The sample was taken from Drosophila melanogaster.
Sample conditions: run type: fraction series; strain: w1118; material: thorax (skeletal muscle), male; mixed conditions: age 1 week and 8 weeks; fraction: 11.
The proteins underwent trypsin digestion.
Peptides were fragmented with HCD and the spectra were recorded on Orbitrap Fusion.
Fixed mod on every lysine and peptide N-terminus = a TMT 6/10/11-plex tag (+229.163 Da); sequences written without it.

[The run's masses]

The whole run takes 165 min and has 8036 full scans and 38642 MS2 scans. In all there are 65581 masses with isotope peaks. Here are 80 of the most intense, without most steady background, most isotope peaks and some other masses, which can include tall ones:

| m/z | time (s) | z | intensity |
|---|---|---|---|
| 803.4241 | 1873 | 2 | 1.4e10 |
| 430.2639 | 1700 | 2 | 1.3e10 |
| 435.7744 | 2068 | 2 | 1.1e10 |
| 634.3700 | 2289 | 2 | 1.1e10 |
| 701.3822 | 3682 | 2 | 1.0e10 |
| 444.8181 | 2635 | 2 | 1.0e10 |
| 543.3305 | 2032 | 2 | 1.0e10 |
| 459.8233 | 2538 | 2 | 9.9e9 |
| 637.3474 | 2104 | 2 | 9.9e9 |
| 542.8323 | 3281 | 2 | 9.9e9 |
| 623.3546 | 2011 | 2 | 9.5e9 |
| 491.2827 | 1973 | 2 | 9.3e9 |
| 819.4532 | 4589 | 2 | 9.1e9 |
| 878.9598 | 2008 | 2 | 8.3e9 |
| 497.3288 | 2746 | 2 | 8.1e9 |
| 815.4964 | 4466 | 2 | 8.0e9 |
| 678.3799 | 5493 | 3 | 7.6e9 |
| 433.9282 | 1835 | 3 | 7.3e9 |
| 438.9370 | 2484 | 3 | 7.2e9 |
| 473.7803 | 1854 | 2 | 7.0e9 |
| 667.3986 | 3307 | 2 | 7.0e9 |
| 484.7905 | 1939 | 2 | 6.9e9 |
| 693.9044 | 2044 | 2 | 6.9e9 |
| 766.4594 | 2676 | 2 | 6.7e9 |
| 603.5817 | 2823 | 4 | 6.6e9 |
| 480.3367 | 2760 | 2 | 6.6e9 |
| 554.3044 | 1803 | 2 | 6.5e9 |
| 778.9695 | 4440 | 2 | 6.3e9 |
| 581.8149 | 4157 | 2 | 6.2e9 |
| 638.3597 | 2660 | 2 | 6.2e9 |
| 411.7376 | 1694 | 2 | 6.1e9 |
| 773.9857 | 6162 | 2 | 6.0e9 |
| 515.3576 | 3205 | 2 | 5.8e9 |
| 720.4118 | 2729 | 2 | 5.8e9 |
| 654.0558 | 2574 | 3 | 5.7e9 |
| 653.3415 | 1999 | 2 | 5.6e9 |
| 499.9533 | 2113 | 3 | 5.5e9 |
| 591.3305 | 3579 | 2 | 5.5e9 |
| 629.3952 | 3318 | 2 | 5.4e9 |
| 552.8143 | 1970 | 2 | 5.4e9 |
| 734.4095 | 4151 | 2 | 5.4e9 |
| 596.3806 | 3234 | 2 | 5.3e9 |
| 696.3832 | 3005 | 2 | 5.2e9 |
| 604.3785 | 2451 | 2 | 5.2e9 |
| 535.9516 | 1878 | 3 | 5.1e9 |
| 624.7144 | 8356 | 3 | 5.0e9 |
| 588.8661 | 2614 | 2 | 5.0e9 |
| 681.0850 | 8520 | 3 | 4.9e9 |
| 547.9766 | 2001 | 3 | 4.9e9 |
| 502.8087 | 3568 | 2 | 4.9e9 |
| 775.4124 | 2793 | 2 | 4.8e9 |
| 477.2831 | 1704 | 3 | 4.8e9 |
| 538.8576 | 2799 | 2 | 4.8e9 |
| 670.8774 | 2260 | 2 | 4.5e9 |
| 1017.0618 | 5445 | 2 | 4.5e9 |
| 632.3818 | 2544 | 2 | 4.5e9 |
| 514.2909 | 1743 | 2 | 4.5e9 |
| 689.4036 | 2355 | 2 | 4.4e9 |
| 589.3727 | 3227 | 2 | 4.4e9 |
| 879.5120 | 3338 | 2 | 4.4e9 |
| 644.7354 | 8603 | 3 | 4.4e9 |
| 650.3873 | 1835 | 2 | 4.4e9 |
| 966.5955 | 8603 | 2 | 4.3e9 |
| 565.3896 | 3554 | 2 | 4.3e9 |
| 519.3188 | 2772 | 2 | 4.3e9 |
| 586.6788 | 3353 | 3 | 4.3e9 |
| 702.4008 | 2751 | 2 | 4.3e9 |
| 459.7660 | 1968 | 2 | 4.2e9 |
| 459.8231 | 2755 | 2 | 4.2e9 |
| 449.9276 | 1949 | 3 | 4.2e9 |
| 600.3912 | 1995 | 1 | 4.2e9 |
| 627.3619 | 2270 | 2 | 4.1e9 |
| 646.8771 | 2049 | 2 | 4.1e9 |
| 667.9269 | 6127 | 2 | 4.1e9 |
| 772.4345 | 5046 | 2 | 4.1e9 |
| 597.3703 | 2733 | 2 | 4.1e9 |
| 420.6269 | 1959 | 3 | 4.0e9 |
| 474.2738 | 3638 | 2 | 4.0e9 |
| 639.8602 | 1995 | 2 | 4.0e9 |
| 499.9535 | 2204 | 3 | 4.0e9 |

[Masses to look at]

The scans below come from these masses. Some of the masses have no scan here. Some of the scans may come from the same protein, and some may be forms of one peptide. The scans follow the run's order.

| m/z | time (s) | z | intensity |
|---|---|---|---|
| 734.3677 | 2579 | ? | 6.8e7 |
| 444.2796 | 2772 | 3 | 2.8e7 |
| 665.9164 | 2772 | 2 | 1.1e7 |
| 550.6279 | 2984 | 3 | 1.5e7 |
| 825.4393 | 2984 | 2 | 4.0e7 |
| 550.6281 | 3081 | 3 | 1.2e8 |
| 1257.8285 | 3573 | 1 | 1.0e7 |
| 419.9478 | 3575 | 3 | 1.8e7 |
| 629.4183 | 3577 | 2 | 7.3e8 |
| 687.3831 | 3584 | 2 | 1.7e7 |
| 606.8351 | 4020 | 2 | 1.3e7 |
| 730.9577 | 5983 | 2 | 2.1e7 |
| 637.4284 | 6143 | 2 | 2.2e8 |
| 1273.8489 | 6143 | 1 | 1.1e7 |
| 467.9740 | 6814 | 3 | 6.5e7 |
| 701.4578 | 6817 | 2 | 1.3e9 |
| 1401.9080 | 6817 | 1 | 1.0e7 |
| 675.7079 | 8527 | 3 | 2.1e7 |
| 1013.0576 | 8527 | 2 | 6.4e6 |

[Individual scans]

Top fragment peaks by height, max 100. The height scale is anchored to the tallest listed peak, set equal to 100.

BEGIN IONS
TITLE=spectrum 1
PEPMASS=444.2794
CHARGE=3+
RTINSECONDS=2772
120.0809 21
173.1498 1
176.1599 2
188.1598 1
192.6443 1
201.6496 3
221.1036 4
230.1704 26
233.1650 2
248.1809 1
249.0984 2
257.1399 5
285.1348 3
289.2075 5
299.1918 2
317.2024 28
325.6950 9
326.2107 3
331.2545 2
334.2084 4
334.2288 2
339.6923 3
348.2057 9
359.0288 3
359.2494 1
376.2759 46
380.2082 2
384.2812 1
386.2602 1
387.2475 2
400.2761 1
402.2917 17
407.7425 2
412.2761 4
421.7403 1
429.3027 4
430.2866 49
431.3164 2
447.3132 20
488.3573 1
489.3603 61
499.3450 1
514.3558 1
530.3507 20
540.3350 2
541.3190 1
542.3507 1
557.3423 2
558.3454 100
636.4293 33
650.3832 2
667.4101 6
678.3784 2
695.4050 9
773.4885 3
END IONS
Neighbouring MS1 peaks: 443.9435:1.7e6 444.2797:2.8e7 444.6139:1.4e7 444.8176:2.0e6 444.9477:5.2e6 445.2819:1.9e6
Fragment annotation:
b3	558.3454
y2	489.3603
b2	430.2866
y1	376.2759
y3	636.4293
b1	317.2024
whole tag	230.1704
immonium F	120.0809
a3	530.3507
a2	402.2917
b4^2+	348.2057
b4	695.4050
a4	667.4101
internal HF-CO	257.1399
a1	289.2075
b2-H2O	412.2761
internal HF	285.1348
y4	773.4885
b4-NH3^2+	339.6923
b4-NH3	678.3784
y4^2+	387.2475
b3-H2O	540.3350
y1-NH3	359.2494
b5^2+	421.7403
b3-NH3	541.3190
Plausible peptides: {"SIQHFLK": 0.99}
From: Lethal (3) neo38, isoform L (l(3)neo38, A0A0B4KGA3)

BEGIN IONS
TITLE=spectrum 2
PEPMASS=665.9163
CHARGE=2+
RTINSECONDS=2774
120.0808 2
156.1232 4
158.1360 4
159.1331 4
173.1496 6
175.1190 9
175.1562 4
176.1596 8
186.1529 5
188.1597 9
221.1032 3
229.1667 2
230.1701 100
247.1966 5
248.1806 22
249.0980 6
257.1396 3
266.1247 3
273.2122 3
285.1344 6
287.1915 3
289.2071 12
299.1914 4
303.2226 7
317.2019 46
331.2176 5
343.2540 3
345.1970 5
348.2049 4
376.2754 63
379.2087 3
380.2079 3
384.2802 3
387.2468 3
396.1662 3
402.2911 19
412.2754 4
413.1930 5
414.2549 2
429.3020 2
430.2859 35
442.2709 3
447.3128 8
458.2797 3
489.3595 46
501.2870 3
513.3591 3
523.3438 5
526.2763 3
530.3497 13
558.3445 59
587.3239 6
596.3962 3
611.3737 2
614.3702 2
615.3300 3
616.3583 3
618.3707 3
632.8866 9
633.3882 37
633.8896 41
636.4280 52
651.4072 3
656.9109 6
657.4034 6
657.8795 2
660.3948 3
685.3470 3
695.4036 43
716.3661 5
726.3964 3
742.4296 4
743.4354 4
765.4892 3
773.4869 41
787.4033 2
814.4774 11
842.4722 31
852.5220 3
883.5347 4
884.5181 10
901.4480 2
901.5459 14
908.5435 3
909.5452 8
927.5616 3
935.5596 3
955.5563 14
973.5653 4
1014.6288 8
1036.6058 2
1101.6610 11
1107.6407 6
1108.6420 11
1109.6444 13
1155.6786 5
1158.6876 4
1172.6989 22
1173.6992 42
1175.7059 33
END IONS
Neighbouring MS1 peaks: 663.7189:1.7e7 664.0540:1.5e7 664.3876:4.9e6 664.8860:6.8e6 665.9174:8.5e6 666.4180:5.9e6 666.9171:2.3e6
Same neutral mass as scan 1, at another charge and at about the same time. The peaks in common include that scan's b3, b4, b4^2+, y1, y2, y3, y4 and y4^2+.
Fragment annotation:
whole tag	230.1701
y1	376.2754
b3	558.3445
y3	636.4280
y2	489.3595
b1	317.2019
b4	695.4036
y4	773.4869
b2	430.2859
b5	842.4722
a2	402.2911
y5	901.5459
b6	955.5563
a3	530.3497
a1	289.2071
a5	814.4774
y5-NH3	884.5181
y6	1014.6288
prec-NH3^2+	657.4034
prec-H2O^2+	656.9109
internal HF	285.1344
internal QHF	413.1930
b4^2+	348.2049
b2-H2O	412.2754
y4^2+	387.2468
internal HF-CO	257.1396
internal QH	266.1247
a6	927.5616
internal IQH	379.2087
internal IQHF	526.2763
immonium F	120.0808
Plausible peptides: {"SIQHFLK": 0.99}
From: Lethal (3) neo38, isoform L (l(3)neo38, A0A0B4KGA3)

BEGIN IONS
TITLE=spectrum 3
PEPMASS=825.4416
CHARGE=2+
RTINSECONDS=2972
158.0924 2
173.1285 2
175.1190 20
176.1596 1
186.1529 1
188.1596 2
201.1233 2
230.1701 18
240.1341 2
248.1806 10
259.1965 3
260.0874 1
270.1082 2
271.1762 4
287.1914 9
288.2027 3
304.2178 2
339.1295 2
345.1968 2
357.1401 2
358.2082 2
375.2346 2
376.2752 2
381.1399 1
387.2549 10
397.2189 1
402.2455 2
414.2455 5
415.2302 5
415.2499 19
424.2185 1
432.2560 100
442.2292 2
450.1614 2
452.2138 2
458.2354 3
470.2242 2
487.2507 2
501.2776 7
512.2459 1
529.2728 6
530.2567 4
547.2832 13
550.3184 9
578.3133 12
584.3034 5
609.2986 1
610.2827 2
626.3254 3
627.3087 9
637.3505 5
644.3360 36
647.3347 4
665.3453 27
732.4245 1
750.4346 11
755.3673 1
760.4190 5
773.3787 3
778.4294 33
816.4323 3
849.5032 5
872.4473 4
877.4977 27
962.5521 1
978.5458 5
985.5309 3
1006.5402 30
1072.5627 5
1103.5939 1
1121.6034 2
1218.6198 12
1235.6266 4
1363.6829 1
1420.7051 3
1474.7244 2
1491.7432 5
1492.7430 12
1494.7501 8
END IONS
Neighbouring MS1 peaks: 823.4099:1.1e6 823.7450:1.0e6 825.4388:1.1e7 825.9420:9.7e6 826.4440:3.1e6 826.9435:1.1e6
Fragment annotation:
y4	432.2560
y6	644.3360
b5	778.4294
b7	1006.5402
b4	665.3453
b6	877.4977
y1	175.1190
b2	415.2499
whole tag	230.1701
y5	547.2832
b3	578.3133
b9	1218.6198
a5	750.4346
a2	387.2549
y6-NH3	627.3087
a3	550.3184
b1	287.1914
y5-H2O	529.2728
y10	1072.5627
a4	637.3505
a6	849.5032
b5-H2O	760.4190
y4-NH3	415.2302
a7	978.5458
y4-H2O	414.2455
y5-NH3	530.2567
y8	872.4473
y11	1235.6266
y2-NH3	271.1762
b4-H2O	647.3347
y9	985.5309
y6-H2O	626.3254
y7	773.3787
prec-H2O^2+	816.4323
y2	288.2027
a1	259.1965
y1-NH3	158.0924
internal PDGS	357.1401
internal SL-CO	173.1285
internal PDG	270.1082
y3	375.2346
y3-NH3	358.2082
internal SL	201.1233
internal PDGSI	470.2242
y12	1363.6829
b8	1103.5939
y7-H2O	755.3673
internal DGS	260.0874
Plausible peptides: {"GQYSLVEPDGSIR": 0.99}
From: Cuticular protein 62Bb, isoform A (Cpr62Bb, Q9W078)

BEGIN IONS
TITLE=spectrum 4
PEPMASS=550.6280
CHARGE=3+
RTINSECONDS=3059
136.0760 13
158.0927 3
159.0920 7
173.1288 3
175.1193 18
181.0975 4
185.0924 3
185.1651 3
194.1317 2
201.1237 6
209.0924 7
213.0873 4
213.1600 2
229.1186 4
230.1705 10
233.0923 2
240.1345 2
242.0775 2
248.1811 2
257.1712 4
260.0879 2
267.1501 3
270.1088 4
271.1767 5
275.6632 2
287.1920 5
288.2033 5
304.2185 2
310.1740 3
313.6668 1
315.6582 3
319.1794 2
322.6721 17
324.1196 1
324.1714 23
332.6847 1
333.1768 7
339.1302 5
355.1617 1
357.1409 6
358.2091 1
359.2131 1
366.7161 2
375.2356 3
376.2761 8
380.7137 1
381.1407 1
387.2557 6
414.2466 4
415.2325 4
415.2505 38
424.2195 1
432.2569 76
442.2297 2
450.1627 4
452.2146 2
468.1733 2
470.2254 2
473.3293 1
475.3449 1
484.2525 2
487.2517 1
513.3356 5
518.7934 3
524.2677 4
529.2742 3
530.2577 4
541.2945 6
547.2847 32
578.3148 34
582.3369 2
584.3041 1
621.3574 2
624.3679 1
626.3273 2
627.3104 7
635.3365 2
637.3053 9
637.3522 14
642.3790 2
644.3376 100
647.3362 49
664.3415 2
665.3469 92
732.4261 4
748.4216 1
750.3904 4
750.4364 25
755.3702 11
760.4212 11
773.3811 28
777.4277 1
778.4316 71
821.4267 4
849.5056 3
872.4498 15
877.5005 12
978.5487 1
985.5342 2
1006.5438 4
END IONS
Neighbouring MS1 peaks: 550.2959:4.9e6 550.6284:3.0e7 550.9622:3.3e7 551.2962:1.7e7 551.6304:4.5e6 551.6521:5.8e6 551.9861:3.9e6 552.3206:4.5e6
The same neutral mass as scan 3, in a different charge state. Recurring here: scan 3's y2, y3, y4, y5, y6, y7, y8 and y9.
Fragment annotation:
y6	644.3376
b4	665.3469
y4	432.2569
b5	778.4316
b4-H2O	647.3362
b2	415.2505
b3	578.3148
y5	547.2847
y7	773.3811
a5	750.4364
y1	175.1193
y6^2+	322.6721
y8	872.4498
a4	637.3522
immonium Y	136.0760
b6	877.5005
b5-H2O	760.4212
y7-H2O	755.3702
whole tag	230.1705
y6-NH3	627.3104
internal SL	201.1237
a2	387.2557
internal PDGS	357.1409
b1	287.1920
y2	288.2033
y2-NH3	271.1767
internal VE	229.1186
internal PD	213.0873
b7	1006.5438
y5-NH3	530.2577
y4-H2O	414.2466
internal PDG	270.1088
y4-NH3	415.2325
internal LV-CO	185.1651
y3	375.2356
a6	849.5056
y5-H2O	529.2742
internal PD-CO	185.0924
y1-NH3	158.0927
internal SL-CO	173.1288
y6-H2O	626.3273
y9	985.5342
internal DGS	260.0879
internal DGS-H2O	242.0775
internal PDGSI	470.2254
internal LV	213.1600
y6-H2O^2+	313.6668
y3-NH3	358.2091
a7	978.5487
Plausible peptides: {"GQYSLVEPDGSIR": 0.99}
From: Cuticular protein 62Bb, isoform A (Cpr62Bb, Q9W078)
Probably co-isolated: EYDLAWEHK (3+), giving y1 376.2761, y2 513.3356, b3 637.3053, y3 642.3790, b4 750.3904, b5 821.4267

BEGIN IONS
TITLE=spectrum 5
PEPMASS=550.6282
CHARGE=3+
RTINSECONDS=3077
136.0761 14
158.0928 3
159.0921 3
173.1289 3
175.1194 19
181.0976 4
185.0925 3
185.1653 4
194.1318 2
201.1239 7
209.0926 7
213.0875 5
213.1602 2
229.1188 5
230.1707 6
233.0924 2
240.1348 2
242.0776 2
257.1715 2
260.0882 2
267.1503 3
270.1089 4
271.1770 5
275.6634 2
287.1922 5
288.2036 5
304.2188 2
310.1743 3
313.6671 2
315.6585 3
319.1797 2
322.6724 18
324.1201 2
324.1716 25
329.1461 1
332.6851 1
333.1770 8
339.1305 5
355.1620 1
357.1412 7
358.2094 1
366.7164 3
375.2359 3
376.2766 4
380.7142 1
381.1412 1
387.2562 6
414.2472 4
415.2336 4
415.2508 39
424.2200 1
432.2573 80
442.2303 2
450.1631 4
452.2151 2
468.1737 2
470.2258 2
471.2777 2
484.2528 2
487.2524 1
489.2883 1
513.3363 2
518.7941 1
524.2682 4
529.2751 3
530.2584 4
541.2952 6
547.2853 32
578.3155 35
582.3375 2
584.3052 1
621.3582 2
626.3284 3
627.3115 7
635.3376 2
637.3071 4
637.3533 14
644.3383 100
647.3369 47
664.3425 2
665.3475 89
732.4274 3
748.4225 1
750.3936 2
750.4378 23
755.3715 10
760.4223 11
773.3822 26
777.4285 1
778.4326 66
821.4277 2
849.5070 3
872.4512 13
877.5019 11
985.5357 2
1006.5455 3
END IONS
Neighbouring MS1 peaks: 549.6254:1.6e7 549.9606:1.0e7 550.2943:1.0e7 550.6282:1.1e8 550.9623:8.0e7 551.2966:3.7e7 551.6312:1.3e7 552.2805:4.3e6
The same precursor as scan 4 and at about the same time. Shared peaks include that scan's y3, y4, y5, y6, y6^2+, y7, y8 and y9.
Fragment annotation:
y6	644.3383
b4	665.3475
y4	432.2573
b5	778.4326
b4-H2O	647.3369
b2	415.2508
b3	578.3155
y5	547.2853
y7	773.3822
a5	750.4378
y1	175.1194
y6^2+	322.6724
immonium Y	136.0761
a4	637.3533
y8	872.4512
b5-H2O	760.4223
b6	877.5019
y7-H2O	755.3715
internal SL	201.1239
y6-NH3	627.3115
internal PDGS	357.1412
whole tag	230.1707
a2	387.2562
b1	287.1922
y2-NH3	271.1770
internal VE	229.1188
y2	288.2036
internal PD	213.0875
y5-NH3	530.2584
internal PDG	270.1089
y4-H2O	414.2472
y4-NH3	415.2336
internal LV-CO	185.1653
y3	375.2359
b7	1006.5455
internal PD-CO	185.0925
y5-H2O	529.2751
y1-NH3	158.0928
y6-H2O	626.3284
a6	849.5070
internal SL-CO	173.1289
internal DGS	260.0882
y9	985.5357
internal DGS-H2O	242.0776
internal LV	213.1602
y6-H2O^2+	313.6671
internal PDGSI	470.2258
y3-NH3	358.2094
Plausible peptides: {"GQYSLVEPDGSIR": 0.99}
From: Cuticular protein 62Bb, isoform A (Cpr62Bb, Q9W078)

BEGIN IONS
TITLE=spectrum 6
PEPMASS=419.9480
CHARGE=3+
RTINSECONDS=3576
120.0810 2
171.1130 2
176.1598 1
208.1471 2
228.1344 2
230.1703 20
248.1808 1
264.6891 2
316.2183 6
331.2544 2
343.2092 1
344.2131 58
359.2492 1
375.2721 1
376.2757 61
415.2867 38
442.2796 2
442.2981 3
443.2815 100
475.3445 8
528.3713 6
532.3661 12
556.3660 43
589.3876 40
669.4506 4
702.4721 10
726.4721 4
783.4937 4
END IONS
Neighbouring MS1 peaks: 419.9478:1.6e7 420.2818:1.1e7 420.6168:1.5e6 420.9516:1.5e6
Fragment annotation:
b2	443.2815
y1	376.2757
b1	344.2131
b3	556.3660
y4	589.3876
a2	415.2867
whole tag	230.1703
y3	532.3661
y5	702.4721
y2	475.3445
a3	528.3713
a1	316.2183
b5	726.4721
b4	669.4506
b6	783.4937
internal LG	171.1130
internal LGG	228.1344
y1-NH3	359.2492
Plausible peptides: {"NVILGGVK": 0.99}
From: E1 ubiquitin-activating enzyme (Uba1, Q8T0L3)

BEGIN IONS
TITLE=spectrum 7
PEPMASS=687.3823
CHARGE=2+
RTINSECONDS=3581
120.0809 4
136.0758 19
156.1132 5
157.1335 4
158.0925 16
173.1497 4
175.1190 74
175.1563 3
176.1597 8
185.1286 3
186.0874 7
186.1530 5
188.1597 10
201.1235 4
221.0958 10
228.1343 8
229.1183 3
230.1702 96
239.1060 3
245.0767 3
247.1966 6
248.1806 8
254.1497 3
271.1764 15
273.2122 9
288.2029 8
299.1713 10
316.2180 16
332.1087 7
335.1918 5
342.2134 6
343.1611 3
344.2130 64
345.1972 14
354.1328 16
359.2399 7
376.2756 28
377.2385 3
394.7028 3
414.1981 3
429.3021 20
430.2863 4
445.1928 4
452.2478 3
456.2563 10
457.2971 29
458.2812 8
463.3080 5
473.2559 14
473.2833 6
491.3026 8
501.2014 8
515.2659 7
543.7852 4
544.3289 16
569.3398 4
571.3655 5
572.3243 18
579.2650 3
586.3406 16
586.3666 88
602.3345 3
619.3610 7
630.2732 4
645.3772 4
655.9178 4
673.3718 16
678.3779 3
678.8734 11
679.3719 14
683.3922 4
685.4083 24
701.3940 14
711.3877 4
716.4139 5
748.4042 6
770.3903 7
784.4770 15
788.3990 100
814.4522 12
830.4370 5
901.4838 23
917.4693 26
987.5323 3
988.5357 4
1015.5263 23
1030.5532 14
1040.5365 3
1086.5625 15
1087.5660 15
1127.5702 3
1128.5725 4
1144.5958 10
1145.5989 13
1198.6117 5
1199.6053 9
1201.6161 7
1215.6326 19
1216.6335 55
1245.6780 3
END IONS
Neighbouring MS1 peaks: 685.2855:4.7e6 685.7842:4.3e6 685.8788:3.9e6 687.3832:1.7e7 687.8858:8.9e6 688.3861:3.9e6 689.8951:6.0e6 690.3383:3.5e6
Fragment annotation:
b5	788.3990
whole tag	230.1702
y5	586.3666
y1	175.1190
b1	344.2130
b2	457.2971
y8	917.4693
b7	1015.5263
b6	901.4838
a2	429.3021
b3	544.3289
y1-NH3	158.0925
a1	316.2180
b4	673.3718
y2-NH3	271.1764
b8 iso1	1087.5660
b8	1086.5625
y6	701.3940
y9	1030.5532
prec-NH3^2+ iso1	679.3719
prec-NH3^2+	678.8734
internal LNA	299.1713
y4-NH3	456.2563
internal LN	228.1343
y2	288.2029
y3	359.2399
internal NA	186.0874
internal SED	332.1087
b5-H2O	770.3903
y3-NH3	342.2134
y4	473.2833
y7	830.4370
internal AL-CO	157.1335
a4	645.3772
internal ISED	445.1928
internal IS	201.1235
a7 iso1	988.5357
y5-NH3	569.3398
a7	987.5323
internal DLNA	414.1981
internal ED	245.0767
internal DLN	343.1611
internal AL	185.1286
prec-H2O^2+	678.3779
internal DL	229.1183
Plausible peptides: {"NISEDLNALR": 0.99}
From: Centaurin beta 1A (CenB1A, Q9VCQ6)

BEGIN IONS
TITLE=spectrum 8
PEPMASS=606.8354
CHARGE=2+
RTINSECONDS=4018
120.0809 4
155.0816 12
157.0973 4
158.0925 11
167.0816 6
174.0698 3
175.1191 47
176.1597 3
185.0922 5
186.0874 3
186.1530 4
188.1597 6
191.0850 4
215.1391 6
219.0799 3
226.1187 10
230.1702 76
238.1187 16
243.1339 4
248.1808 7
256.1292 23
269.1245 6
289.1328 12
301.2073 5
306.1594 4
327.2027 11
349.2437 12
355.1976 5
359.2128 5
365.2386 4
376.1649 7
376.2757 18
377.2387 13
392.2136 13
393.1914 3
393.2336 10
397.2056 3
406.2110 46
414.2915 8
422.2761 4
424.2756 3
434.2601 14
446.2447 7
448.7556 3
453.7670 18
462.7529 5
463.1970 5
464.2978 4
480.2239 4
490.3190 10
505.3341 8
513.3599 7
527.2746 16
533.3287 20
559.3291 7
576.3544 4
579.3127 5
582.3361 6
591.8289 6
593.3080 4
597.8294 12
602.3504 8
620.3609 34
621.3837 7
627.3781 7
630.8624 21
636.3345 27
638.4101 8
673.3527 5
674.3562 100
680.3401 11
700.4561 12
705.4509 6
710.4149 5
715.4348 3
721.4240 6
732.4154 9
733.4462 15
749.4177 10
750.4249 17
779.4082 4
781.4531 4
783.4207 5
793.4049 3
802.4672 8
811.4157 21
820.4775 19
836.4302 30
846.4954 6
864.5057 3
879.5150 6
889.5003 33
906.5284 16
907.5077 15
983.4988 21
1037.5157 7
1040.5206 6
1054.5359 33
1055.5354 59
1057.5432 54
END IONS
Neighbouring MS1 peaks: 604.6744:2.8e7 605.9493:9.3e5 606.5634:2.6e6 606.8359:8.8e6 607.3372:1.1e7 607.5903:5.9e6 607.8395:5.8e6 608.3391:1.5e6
Fragment annotation:
whole tag	230.1702
y1	175.1191
b4	620.3609
b7-H2O	889.5003
y8	836.4302
b3	533.3287
b6	820.4775
b7	907.5077
b5	733.4462
b2	434.2601
b1	377.2387
prec-H2O^2+	597.8294
y2-NH3	289.1328
a1	349.2437
y6	680.3401
y1-NH3	158.0925
b6-H2O	802.4672
a3	505.3341
b4-H2O	602.3504
y3-NH3	376.1649
a7	879.5150
a5	705.4509
y4-NH3	463.1970
y7	779.4082
y2	306.1594
y5	593.3080
y4	480.2239
immonium F	120.0809
b5-H2O	715.4348
y3	393.1914
Plausible peptides: {"FGVSLSSMR": 0.99}
From: FI07842p (CG31937-RA, B5RJP0)

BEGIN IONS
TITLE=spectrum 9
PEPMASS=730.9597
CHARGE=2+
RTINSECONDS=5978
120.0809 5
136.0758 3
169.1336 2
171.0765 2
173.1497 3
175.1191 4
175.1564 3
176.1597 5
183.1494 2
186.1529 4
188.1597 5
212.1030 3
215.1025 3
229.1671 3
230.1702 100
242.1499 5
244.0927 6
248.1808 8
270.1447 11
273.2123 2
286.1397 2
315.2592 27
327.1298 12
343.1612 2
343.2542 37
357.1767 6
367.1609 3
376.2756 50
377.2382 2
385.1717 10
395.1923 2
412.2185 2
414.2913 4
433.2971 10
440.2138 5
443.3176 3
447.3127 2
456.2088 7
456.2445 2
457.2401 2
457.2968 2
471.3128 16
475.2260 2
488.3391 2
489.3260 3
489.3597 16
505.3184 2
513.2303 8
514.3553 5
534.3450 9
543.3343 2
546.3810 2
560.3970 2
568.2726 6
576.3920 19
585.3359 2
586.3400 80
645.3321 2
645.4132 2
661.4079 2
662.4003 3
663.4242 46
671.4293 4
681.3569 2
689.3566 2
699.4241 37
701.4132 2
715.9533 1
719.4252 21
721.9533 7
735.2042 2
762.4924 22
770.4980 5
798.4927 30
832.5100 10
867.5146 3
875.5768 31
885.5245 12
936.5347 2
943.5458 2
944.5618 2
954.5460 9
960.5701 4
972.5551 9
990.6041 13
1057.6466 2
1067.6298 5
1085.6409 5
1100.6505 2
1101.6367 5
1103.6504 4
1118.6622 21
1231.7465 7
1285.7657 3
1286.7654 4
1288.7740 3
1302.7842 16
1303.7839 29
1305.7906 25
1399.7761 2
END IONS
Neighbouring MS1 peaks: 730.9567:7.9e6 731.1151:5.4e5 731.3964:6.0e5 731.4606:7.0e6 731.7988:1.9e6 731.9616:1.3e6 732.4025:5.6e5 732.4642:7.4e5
Fragment annotation:
whole tag	230.1702
b3	586.3400
y1	376.2756
y4	663.4242
b4	699.4241
b1	343.2542
y6	875.5768
b5	798.4927
a1	315.2592
y5	762.4924
y8	1118.6622
y3	576.3920
b2	471.3128
y2	489.3597
y7	990.6041
b6	885.5245
b7	972.5551
b7-H2O	954.5460
prec-H2O^2+	721.9533
internal QD	244.0927
internal QDL	357.1767
a5	770.4980
y8-NH3	1101.6367
b8	1085.6409
b8-H2O	1067.6298
a4	671.4293
a2	443.3176
b6-H2O	867.5146
y8-H2O	1100.6505
y4-H2O	645.4132
a7	944.5618
internal QDLV	456.2445
a8	1057.6466
Plausible peptides: {"IQDLVSSLK": 0.99}
From: Uncharacterized protein, isoform C (CG12432, M9PHU0)

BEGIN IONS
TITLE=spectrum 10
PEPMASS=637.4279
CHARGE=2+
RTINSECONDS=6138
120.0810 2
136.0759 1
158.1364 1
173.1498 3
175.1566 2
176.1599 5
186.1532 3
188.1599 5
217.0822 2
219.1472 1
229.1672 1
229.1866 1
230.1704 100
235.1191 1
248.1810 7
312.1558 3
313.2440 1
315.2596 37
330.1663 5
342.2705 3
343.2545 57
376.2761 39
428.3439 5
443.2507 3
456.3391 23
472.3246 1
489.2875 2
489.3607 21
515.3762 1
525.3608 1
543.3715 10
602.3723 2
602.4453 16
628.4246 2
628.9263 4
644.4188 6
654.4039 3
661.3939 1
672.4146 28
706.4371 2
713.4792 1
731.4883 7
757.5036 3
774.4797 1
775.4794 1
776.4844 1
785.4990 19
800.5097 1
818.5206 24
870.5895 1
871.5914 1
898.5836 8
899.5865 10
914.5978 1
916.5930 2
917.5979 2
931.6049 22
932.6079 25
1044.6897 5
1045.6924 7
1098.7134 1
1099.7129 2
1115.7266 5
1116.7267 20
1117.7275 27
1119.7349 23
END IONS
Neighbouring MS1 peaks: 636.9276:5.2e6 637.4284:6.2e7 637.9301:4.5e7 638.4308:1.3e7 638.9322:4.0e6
Fragment annotation:
whole tag	230.1704
b1	343.2545
y1	376.2761
a1	315.2596
b4	672.4146
y6 iso1	932.6079
y5	818.5206
b2	456.3391
y6	931.6049
y2	489.3607
b5	785.4990
y3	602.4453
b3	543.3715
b6	898.5836
y4	731.4883
a4	644.4188
internal ISE	330.1663
a2	428.3439
b4-H2O	654.4039
internal ISEL	443.2507
a5	757.5036
internal ISE-H2O	312.1558
prec-H2O^2+	628.4246
internal SE	217.0822
a3	515.3762
y4-H2O	713.4792
b3-H2O	525.3608
a6 iso1	871.5914
y5-H2O	800.5097
a6	870.5895
Plausible peptides: {"IISELLK": 0.85, "IISEIIK": 0.15}
Leucine and isoleucine cannot be told apart here.
From: E1 ubiquitin-activating enzyme (Uba1, Q8T0L3)

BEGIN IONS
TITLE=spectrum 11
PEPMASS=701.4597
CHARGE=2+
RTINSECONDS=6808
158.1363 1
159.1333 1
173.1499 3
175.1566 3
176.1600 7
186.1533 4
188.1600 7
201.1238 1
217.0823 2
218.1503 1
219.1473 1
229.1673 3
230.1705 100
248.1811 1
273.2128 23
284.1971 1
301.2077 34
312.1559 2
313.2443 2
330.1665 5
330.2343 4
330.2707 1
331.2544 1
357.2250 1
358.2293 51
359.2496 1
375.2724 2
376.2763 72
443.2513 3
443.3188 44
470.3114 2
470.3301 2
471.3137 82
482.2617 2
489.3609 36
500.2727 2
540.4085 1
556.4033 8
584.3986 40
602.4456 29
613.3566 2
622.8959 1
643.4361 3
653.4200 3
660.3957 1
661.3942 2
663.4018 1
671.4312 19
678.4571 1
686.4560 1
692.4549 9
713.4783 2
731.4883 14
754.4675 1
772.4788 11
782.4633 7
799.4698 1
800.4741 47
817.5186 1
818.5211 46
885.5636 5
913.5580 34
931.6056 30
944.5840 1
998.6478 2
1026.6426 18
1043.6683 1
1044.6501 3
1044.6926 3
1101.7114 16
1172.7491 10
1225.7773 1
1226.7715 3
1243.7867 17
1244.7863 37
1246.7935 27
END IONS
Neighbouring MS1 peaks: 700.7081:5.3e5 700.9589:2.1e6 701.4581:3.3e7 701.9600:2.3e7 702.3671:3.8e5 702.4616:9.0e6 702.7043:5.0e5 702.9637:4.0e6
Relative to scan 10, the neutral mass is about 128.06 Da heavier. Recurring here: that scan's y1, y2, y3, y4, y5 and y6. Shifted by that mass: that scan's b1 to 471.3137 (b3 here), b2 to 584.3986 (b4 here), b3 to 671.4312 (b5 here), b4 to 800.4741 (b6 here), b5 to 913.5580 (b7 here).
Fragment annotation:
whole tag	230.1705
b3	471.3137
y1	376.2763
b2	358.2293
b6	800.4741
y5	818.5211
a3	443.3188
b4	584.3986
y2	489.3609
b1	301.2077
b7	913.5580
y6	931.6056
y3	602.4456
a1	273.2128
b5	671.4312
b8	1026.6426
y8	1101.7114
y4	731.4883
a6	772.4788
prec-H2O^2+	692.4549
a4	556.4033
b6-H2O	782.4633
a7	885.5636
internal ISE	330.1665
a2	330.2343
internal IISE	443.2513
b5-H2O	653.4200
y7	1044.6926
a5	643.4361
y4-H2O	713.4783
internal SE	217.0823
a8	998.6478
internal ISE-H2O	312.1559
y1-NH3	359.2496
internal GII	284.1971
internal IS	201.1238
Plausible peptides: {"AGIISELLK": 0.99}
From: a variant or close relative of E1 ubiquitin-activating enzyme (Uba1, Q8T0L3)

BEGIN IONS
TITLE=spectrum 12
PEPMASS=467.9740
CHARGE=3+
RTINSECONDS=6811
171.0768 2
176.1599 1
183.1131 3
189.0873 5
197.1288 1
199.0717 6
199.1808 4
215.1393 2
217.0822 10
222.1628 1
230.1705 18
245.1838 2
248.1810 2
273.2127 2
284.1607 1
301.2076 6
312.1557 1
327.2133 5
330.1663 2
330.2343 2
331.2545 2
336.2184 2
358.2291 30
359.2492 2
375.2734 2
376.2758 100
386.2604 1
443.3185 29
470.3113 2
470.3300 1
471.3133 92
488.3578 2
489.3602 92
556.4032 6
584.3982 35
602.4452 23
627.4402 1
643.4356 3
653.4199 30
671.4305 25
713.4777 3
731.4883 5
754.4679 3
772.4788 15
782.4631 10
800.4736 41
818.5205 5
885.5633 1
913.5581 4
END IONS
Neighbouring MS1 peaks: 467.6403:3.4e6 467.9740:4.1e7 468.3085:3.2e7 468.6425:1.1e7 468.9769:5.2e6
The same neutral mass as scan 11, at another charge and at about the same time. Recurring here: scan 11's b5, b6, b7, y1, y2, y3, y4 and y5.
Fragment annotation:
y1	376.2758
b3	471.3133
y2	489.3602
b6	800.4736
b4	584.3982
b5-H2O	653.4199
b2	358.2291
a3	443.3185
b5	671.4305
y3	602.4452
whole tag	230.1705
a6	772.4788
internal SE	217.0822
b6-H2O	782.4631
b1	301.2076
internal SE-H2O	199.0717
a4	556.4032
y5	818.5205
y4	731.4883
internal SE-CO	189.0873
b7	913.5581
a5	643.4356
y4-H2O	713.4777
a1	273.2127
y1-NH3	359.2492
a2	330.2343
y2^2+	245.1838
internal ISE	330.1663
a7	885.5633
internal ISE-H2O	312.1557
Plausible peptides: {"AGIISELLK": 0.99}
From: a variant or close relative of E1 ubiquitin-activating enzyme (Uba1, Q8T0L3)

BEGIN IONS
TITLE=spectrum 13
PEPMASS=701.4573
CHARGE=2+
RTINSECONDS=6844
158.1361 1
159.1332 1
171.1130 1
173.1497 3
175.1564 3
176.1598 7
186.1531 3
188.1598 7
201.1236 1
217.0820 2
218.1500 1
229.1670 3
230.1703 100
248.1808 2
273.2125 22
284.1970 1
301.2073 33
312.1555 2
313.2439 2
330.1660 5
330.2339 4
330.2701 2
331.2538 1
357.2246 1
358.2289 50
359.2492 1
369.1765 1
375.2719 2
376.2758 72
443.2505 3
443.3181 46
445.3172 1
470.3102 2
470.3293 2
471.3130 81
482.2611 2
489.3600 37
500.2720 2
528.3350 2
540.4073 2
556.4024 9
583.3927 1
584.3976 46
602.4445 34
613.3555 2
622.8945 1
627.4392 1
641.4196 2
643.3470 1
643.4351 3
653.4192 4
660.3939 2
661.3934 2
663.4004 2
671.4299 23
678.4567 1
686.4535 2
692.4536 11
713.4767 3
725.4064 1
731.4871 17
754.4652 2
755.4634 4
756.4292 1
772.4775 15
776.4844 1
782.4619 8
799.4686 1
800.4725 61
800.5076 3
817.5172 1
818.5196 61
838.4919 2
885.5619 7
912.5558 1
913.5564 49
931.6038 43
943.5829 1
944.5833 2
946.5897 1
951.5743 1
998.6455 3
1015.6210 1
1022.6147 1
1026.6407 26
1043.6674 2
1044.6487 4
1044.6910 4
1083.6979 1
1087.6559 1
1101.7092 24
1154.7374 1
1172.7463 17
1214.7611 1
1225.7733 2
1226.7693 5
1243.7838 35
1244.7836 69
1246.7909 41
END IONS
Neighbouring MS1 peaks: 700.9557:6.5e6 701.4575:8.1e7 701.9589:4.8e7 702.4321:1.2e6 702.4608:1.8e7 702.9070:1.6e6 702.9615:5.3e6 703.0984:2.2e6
The same neutral mass as scan 12, at another charge. Shared peaks include scan 12's b5, b6, b7, y1, y2, y3, y4 and y5.
Fragment annotation:
whole tag	230.1703
b3	471.3130
y1	376.2758
b6	800.4725
y5	818.5196
b2	358.2289
b7	913.5564
a3	443.3181
b4	584.3976
y6	931.6038
y2	489.3600
y3	602.4445
b1	301.2073
b8	1026.6407
y8	1101.7092
b5	671.4299
a1	273.2125
y4	731.4871
a6	772.4775
prec-H2O^2+	692.4536
a4	556.4024
b6-H2O	782.4619
a7	885.5619
internal ISE	330.1660
a2	330.2339
y7	1044.6910
b5-H2O	653.4192
internal IISE	443.2505
a8	998.6455
a5	643.4351
y5-H2O	800.5076
y4-H2O	713.4767
internal SE	217.0820
internal ISE-H2O	312.1555
y1-NH3	359.2492
y8-H2O	1083.6979
internal GII	284.1970
internal IS	201.1236
internal GI	171.1130
Plausible peptides: {"AGIISELLK": 0.99}
From: a variant or close relative of E1 ubiquitin-activating enzyme (Uba1, Q8T0L3)

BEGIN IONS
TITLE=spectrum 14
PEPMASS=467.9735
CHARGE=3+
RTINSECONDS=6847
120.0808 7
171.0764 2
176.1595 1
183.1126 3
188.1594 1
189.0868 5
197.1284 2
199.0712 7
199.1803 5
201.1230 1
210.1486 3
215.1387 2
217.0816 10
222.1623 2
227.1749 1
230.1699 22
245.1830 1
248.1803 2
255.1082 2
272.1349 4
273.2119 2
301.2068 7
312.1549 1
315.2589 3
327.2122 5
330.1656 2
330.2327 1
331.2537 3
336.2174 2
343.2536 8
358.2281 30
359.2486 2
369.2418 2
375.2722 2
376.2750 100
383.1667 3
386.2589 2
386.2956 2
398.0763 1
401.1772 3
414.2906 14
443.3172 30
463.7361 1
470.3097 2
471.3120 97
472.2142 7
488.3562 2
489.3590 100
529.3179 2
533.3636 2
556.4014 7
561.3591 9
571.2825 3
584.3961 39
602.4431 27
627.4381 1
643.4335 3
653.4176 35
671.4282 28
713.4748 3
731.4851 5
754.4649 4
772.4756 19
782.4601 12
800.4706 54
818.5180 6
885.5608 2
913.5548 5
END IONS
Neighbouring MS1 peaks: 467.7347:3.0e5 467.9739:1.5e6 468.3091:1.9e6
The same neutral mass as scan 13, in a different charge state and at about the same time. Recurring here: scan 13's b5, b6, b7, y1, y2, y3, y4 and y5.
Fragment annotation:
y1	376.2750
y2	489.3590
b3	471.3120
b6	800.4706
b4	584.3961
b5-H2O	653.4176
b2	358.2281
a3	443.3172
b5	671.4282
y3	602.4431
whole tag	230.1699
a6	772.4756
b6-H2O	782.4601
internal SE	217.0816
a4	556.4014
internal SE-H2O	199.0712
b1	301.2068
y5	818.5180
b7	913.5548
y4	731.4851
internal II-CO	199.1803
internal SE-CO	189.0868
y4-H2O	713.4748
internal IS-H2O	183.1126
a5	643.4335
a1	273.2119
y1-NH3	359.2486
a7	885.5608
internal ISE	330.1656
internal ISE-H2O	312.1549
y2^2+	245.1830
internal IS	201.1230
a2	330.2327
internal II	227.1749
Plausible peptides: {"AGIISELLK": 0.99}
From: a variant or close relative of E1 ubiquitin-activating enzyme (Uba1, Q8T0L3)

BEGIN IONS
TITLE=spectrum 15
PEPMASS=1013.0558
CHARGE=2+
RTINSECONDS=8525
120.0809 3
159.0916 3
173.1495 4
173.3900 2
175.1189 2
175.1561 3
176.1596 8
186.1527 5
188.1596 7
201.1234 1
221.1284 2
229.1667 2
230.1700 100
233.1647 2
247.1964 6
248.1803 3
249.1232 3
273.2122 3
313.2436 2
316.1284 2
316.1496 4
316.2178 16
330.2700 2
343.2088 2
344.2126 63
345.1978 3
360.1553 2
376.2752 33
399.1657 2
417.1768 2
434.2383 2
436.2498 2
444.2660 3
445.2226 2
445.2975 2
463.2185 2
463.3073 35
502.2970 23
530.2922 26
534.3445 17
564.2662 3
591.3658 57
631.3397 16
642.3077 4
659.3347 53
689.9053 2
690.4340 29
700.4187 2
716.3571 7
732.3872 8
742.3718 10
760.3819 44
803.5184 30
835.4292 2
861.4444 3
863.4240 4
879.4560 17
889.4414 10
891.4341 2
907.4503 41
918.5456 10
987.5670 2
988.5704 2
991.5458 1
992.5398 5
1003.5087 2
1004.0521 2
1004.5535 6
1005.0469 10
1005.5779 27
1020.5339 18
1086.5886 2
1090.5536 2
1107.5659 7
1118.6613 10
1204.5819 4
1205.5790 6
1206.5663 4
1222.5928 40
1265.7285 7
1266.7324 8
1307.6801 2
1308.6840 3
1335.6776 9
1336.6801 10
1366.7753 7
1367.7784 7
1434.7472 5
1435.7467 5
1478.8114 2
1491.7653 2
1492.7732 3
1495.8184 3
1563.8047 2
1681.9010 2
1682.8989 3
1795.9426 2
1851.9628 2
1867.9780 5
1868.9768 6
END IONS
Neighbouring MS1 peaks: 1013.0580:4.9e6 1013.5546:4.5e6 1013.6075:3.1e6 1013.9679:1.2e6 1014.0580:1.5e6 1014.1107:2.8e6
Fragment annotation:
whole tag	230.1700
b1	344.2126
y4	591.3658
b3	659.3347
b4	760.3819
b5	907.4503
b8	1222.5928
y2	463.3073
y1	376.2752
y6	803.5184
y5	690.4340
y8	1005.5779
b2	530.2922
a2	502.2970
b6	1020.5339
a5	879.4560
y3	534.3445
a3	631.3397
a1	316.2178
b9 iso1	1336.6801
y9	1118.6613
b4-H2O	742.3718
y7	918.5456
b5-H2O	889.4414
b9	1335.6776
a4	732.3872
y10 iso1	1266.7324
y11 iso1	1367.7784
y11	1366.7753
y10	1265.7285
b7	1107.5659
b8-H2O iso1	1205.5790
b10 iso1	1435.7467
a6	992.5398
b10	1434.7472
b8-H2O	1204.5819
b3-NH3	642.3077
internal ISD	316.1496
y13 iso1	1682.8989
b11 iso1	1492.7732
internal TF	249.1232
y12	1495.8184
immonium F	120.0809
immonium W	159.0916
y8-H2O iso1	988.5704
internal TF-CO	221.1284
y8-H2O	987.5670
y2-H2O	445.2975
internal WET-H2O	399.1657
b11	1491.7653
internal FISD	463.2185
y13	1681.9010
prec-H2O^2+	1004.0521
a9	1307.6801
internal WET	417.1768
internal WE	316.1284
b6-NH3	1003.5087
internal IS	201.1234
Plausible peptides: {"NWETFISDIVGASK": 0.99}
From: Exportin-1 (emb, Q9TVM2)

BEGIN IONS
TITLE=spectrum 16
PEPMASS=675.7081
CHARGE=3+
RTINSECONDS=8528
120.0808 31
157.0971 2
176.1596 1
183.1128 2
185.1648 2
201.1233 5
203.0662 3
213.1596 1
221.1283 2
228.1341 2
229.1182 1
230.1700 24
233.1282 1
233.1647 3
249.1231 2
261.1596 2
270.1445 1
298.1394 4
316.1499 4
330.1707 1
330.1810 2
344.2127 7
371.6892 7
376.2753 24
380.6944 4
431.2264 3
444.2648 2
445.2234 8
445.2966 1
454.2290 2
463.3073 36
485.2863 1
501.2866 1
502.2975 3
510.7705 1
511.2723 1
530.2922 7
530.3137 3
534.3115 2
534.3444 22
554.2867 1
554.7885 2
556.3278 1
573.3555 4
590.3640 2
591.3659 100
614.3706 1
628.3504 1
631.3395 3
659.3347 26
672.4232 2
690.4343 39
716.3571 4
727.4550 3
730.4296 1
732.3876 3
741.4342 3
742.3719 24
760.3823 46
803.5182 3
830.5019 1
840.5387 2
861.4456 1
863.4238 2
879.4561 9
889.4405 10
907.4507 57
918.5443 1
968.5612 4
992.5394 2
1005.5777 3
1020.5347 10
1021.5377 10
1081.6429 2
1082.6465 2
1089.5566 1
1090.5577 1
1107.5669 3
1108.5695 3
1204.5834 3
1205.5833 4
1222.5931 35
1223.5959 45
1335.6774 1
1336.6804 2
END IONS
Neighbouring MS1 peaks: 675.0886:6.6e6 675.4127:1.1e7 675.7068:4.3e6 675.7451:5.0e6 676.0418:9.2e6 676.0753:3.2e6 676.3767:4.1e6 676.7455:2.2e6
Same neutral mass as scan 15, at another charge and at about the same time. Recurring here: that scan's y1, y2, y3, y4, y5, y6, y7 and y8.
Fragment annotation:
y4	591.3659
b5	907.4507
b4	760.3823
b8 iso1	1223.5959
y5	690.4343
y2	463.3073
b8	1222.5931
immonium F	120.0808
b3	659.3347
b4-H2O	742.3719
whole tag	230.1700
y1	376.2753
y3	534.3444
b6 iso1	1021.5377
b6	1020.5347
b5-H2O	889.4405
a5	879.4561
b1	344.2127
b2	530.2922
internal IS	201.1233
internal ISD	316.1499
b8-H2O iso1	1205.5833
internal ISD-H2O	298.1394
y4-H2O	573.3555
internal FI-CO	233.1647
b7 iso1	1108.5695
a3	631.3395
a2	502.2975
a4	732.3876
b8-H2O	1204.5834
y8	1005.5777
b7	1107.5669
internal SD	203.0662
y6	803.5182
internal TF	249.1231
internal IV-CO	185.1648
internal VG	157.0971
internal TF-CO	221.1283
b9 iso1	1336.6804
y5-H2O	672.4232
a6	992.5394
internal VGA	228.1341
internal IS-H2O	183.1128
internal FI	261.1596
y7	918.5443
y2-H2O	445.2966
b9	1335.6774
b7-H2O iso1	1090.5577
internal DI	229.1182
internal IV	213.1596
b7-H2O	1089.5566
Plausible peptides: {"NWETFISDIVGASK": 0.99}
From: Exportin-1 (emb, Q9TVM2)

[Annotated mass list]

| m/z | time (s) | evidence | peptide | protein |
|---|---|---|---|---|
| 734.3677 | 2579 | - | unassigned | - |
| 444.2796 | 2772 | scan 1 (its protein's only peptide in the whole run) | SIQHFLK | l(3)neo38 (rests on one peptide) |
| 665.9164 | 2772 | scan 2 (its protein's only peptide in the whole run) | SIQHFLK | l(3)neo38 (rests on one peptide) |
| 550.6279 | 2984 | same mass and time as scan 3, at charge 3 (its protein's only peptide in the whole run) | GQYSLVEPDGSIR | Cpr62Bb (rests on one peptide) |
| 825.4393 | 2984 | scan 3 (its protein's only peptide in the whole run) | GQYSLVEPDGSIR | Cpr62Bb (rests on one peptide) |
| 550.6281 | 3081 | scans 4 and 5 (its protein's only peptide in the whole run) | GQYSLVEPDGSIR | Cpr62Bb (rests on one peptide) |
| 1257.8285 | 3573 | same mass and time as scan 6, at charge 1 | NVILGGVK | Uba1 |
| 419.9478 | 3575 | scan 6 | NVILGGVK | Uba1 |
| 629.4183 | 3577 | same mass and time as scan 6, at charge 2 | NVILGGVK | Uba1 |
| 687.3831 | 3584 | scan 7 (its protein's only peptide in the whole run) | NISEDLNALR | CenB1A (rests on one peptide) |
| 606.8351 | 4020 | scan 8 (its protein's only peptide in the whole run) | FGVSLSSMR | FI07842p (B5RJP0) (rests on one peptide) |
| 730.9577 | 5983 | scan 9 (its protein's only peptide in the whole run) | IQDLVSSLK | Uncharacterized protein, isoform C (M9PHU0) (rests on one peptide) |
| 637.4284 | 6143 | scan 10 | IISELLK | Uba1 |
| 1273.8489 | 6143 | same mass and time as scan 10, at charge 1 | IISELLK | Uba1 |
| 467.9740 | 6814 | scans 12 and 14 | AGIISELLK | a variant or close relative of Uba1 |
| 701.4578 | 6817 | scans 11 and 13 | AGIISELLK | a variant or close relative of Uba1 |
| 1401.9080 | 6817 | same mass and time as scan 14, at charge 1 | AGIISELLK | a variant or close relative of Uba1 |
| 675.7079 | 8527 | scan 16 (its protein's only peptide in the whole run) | NWETFISDIVGASK | emb (rests on one peptide) |
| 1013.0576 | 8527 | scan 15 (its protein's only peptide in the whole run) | NWETFISDIVGASK | emb (rests on one peptide) |

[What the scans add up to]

- Scans 6, 10, 11, 12, 13 and 14: 3 peptides of E1 ubiquitin-activating enzyme (Uba1, Q8T0L3) or of its close relatives.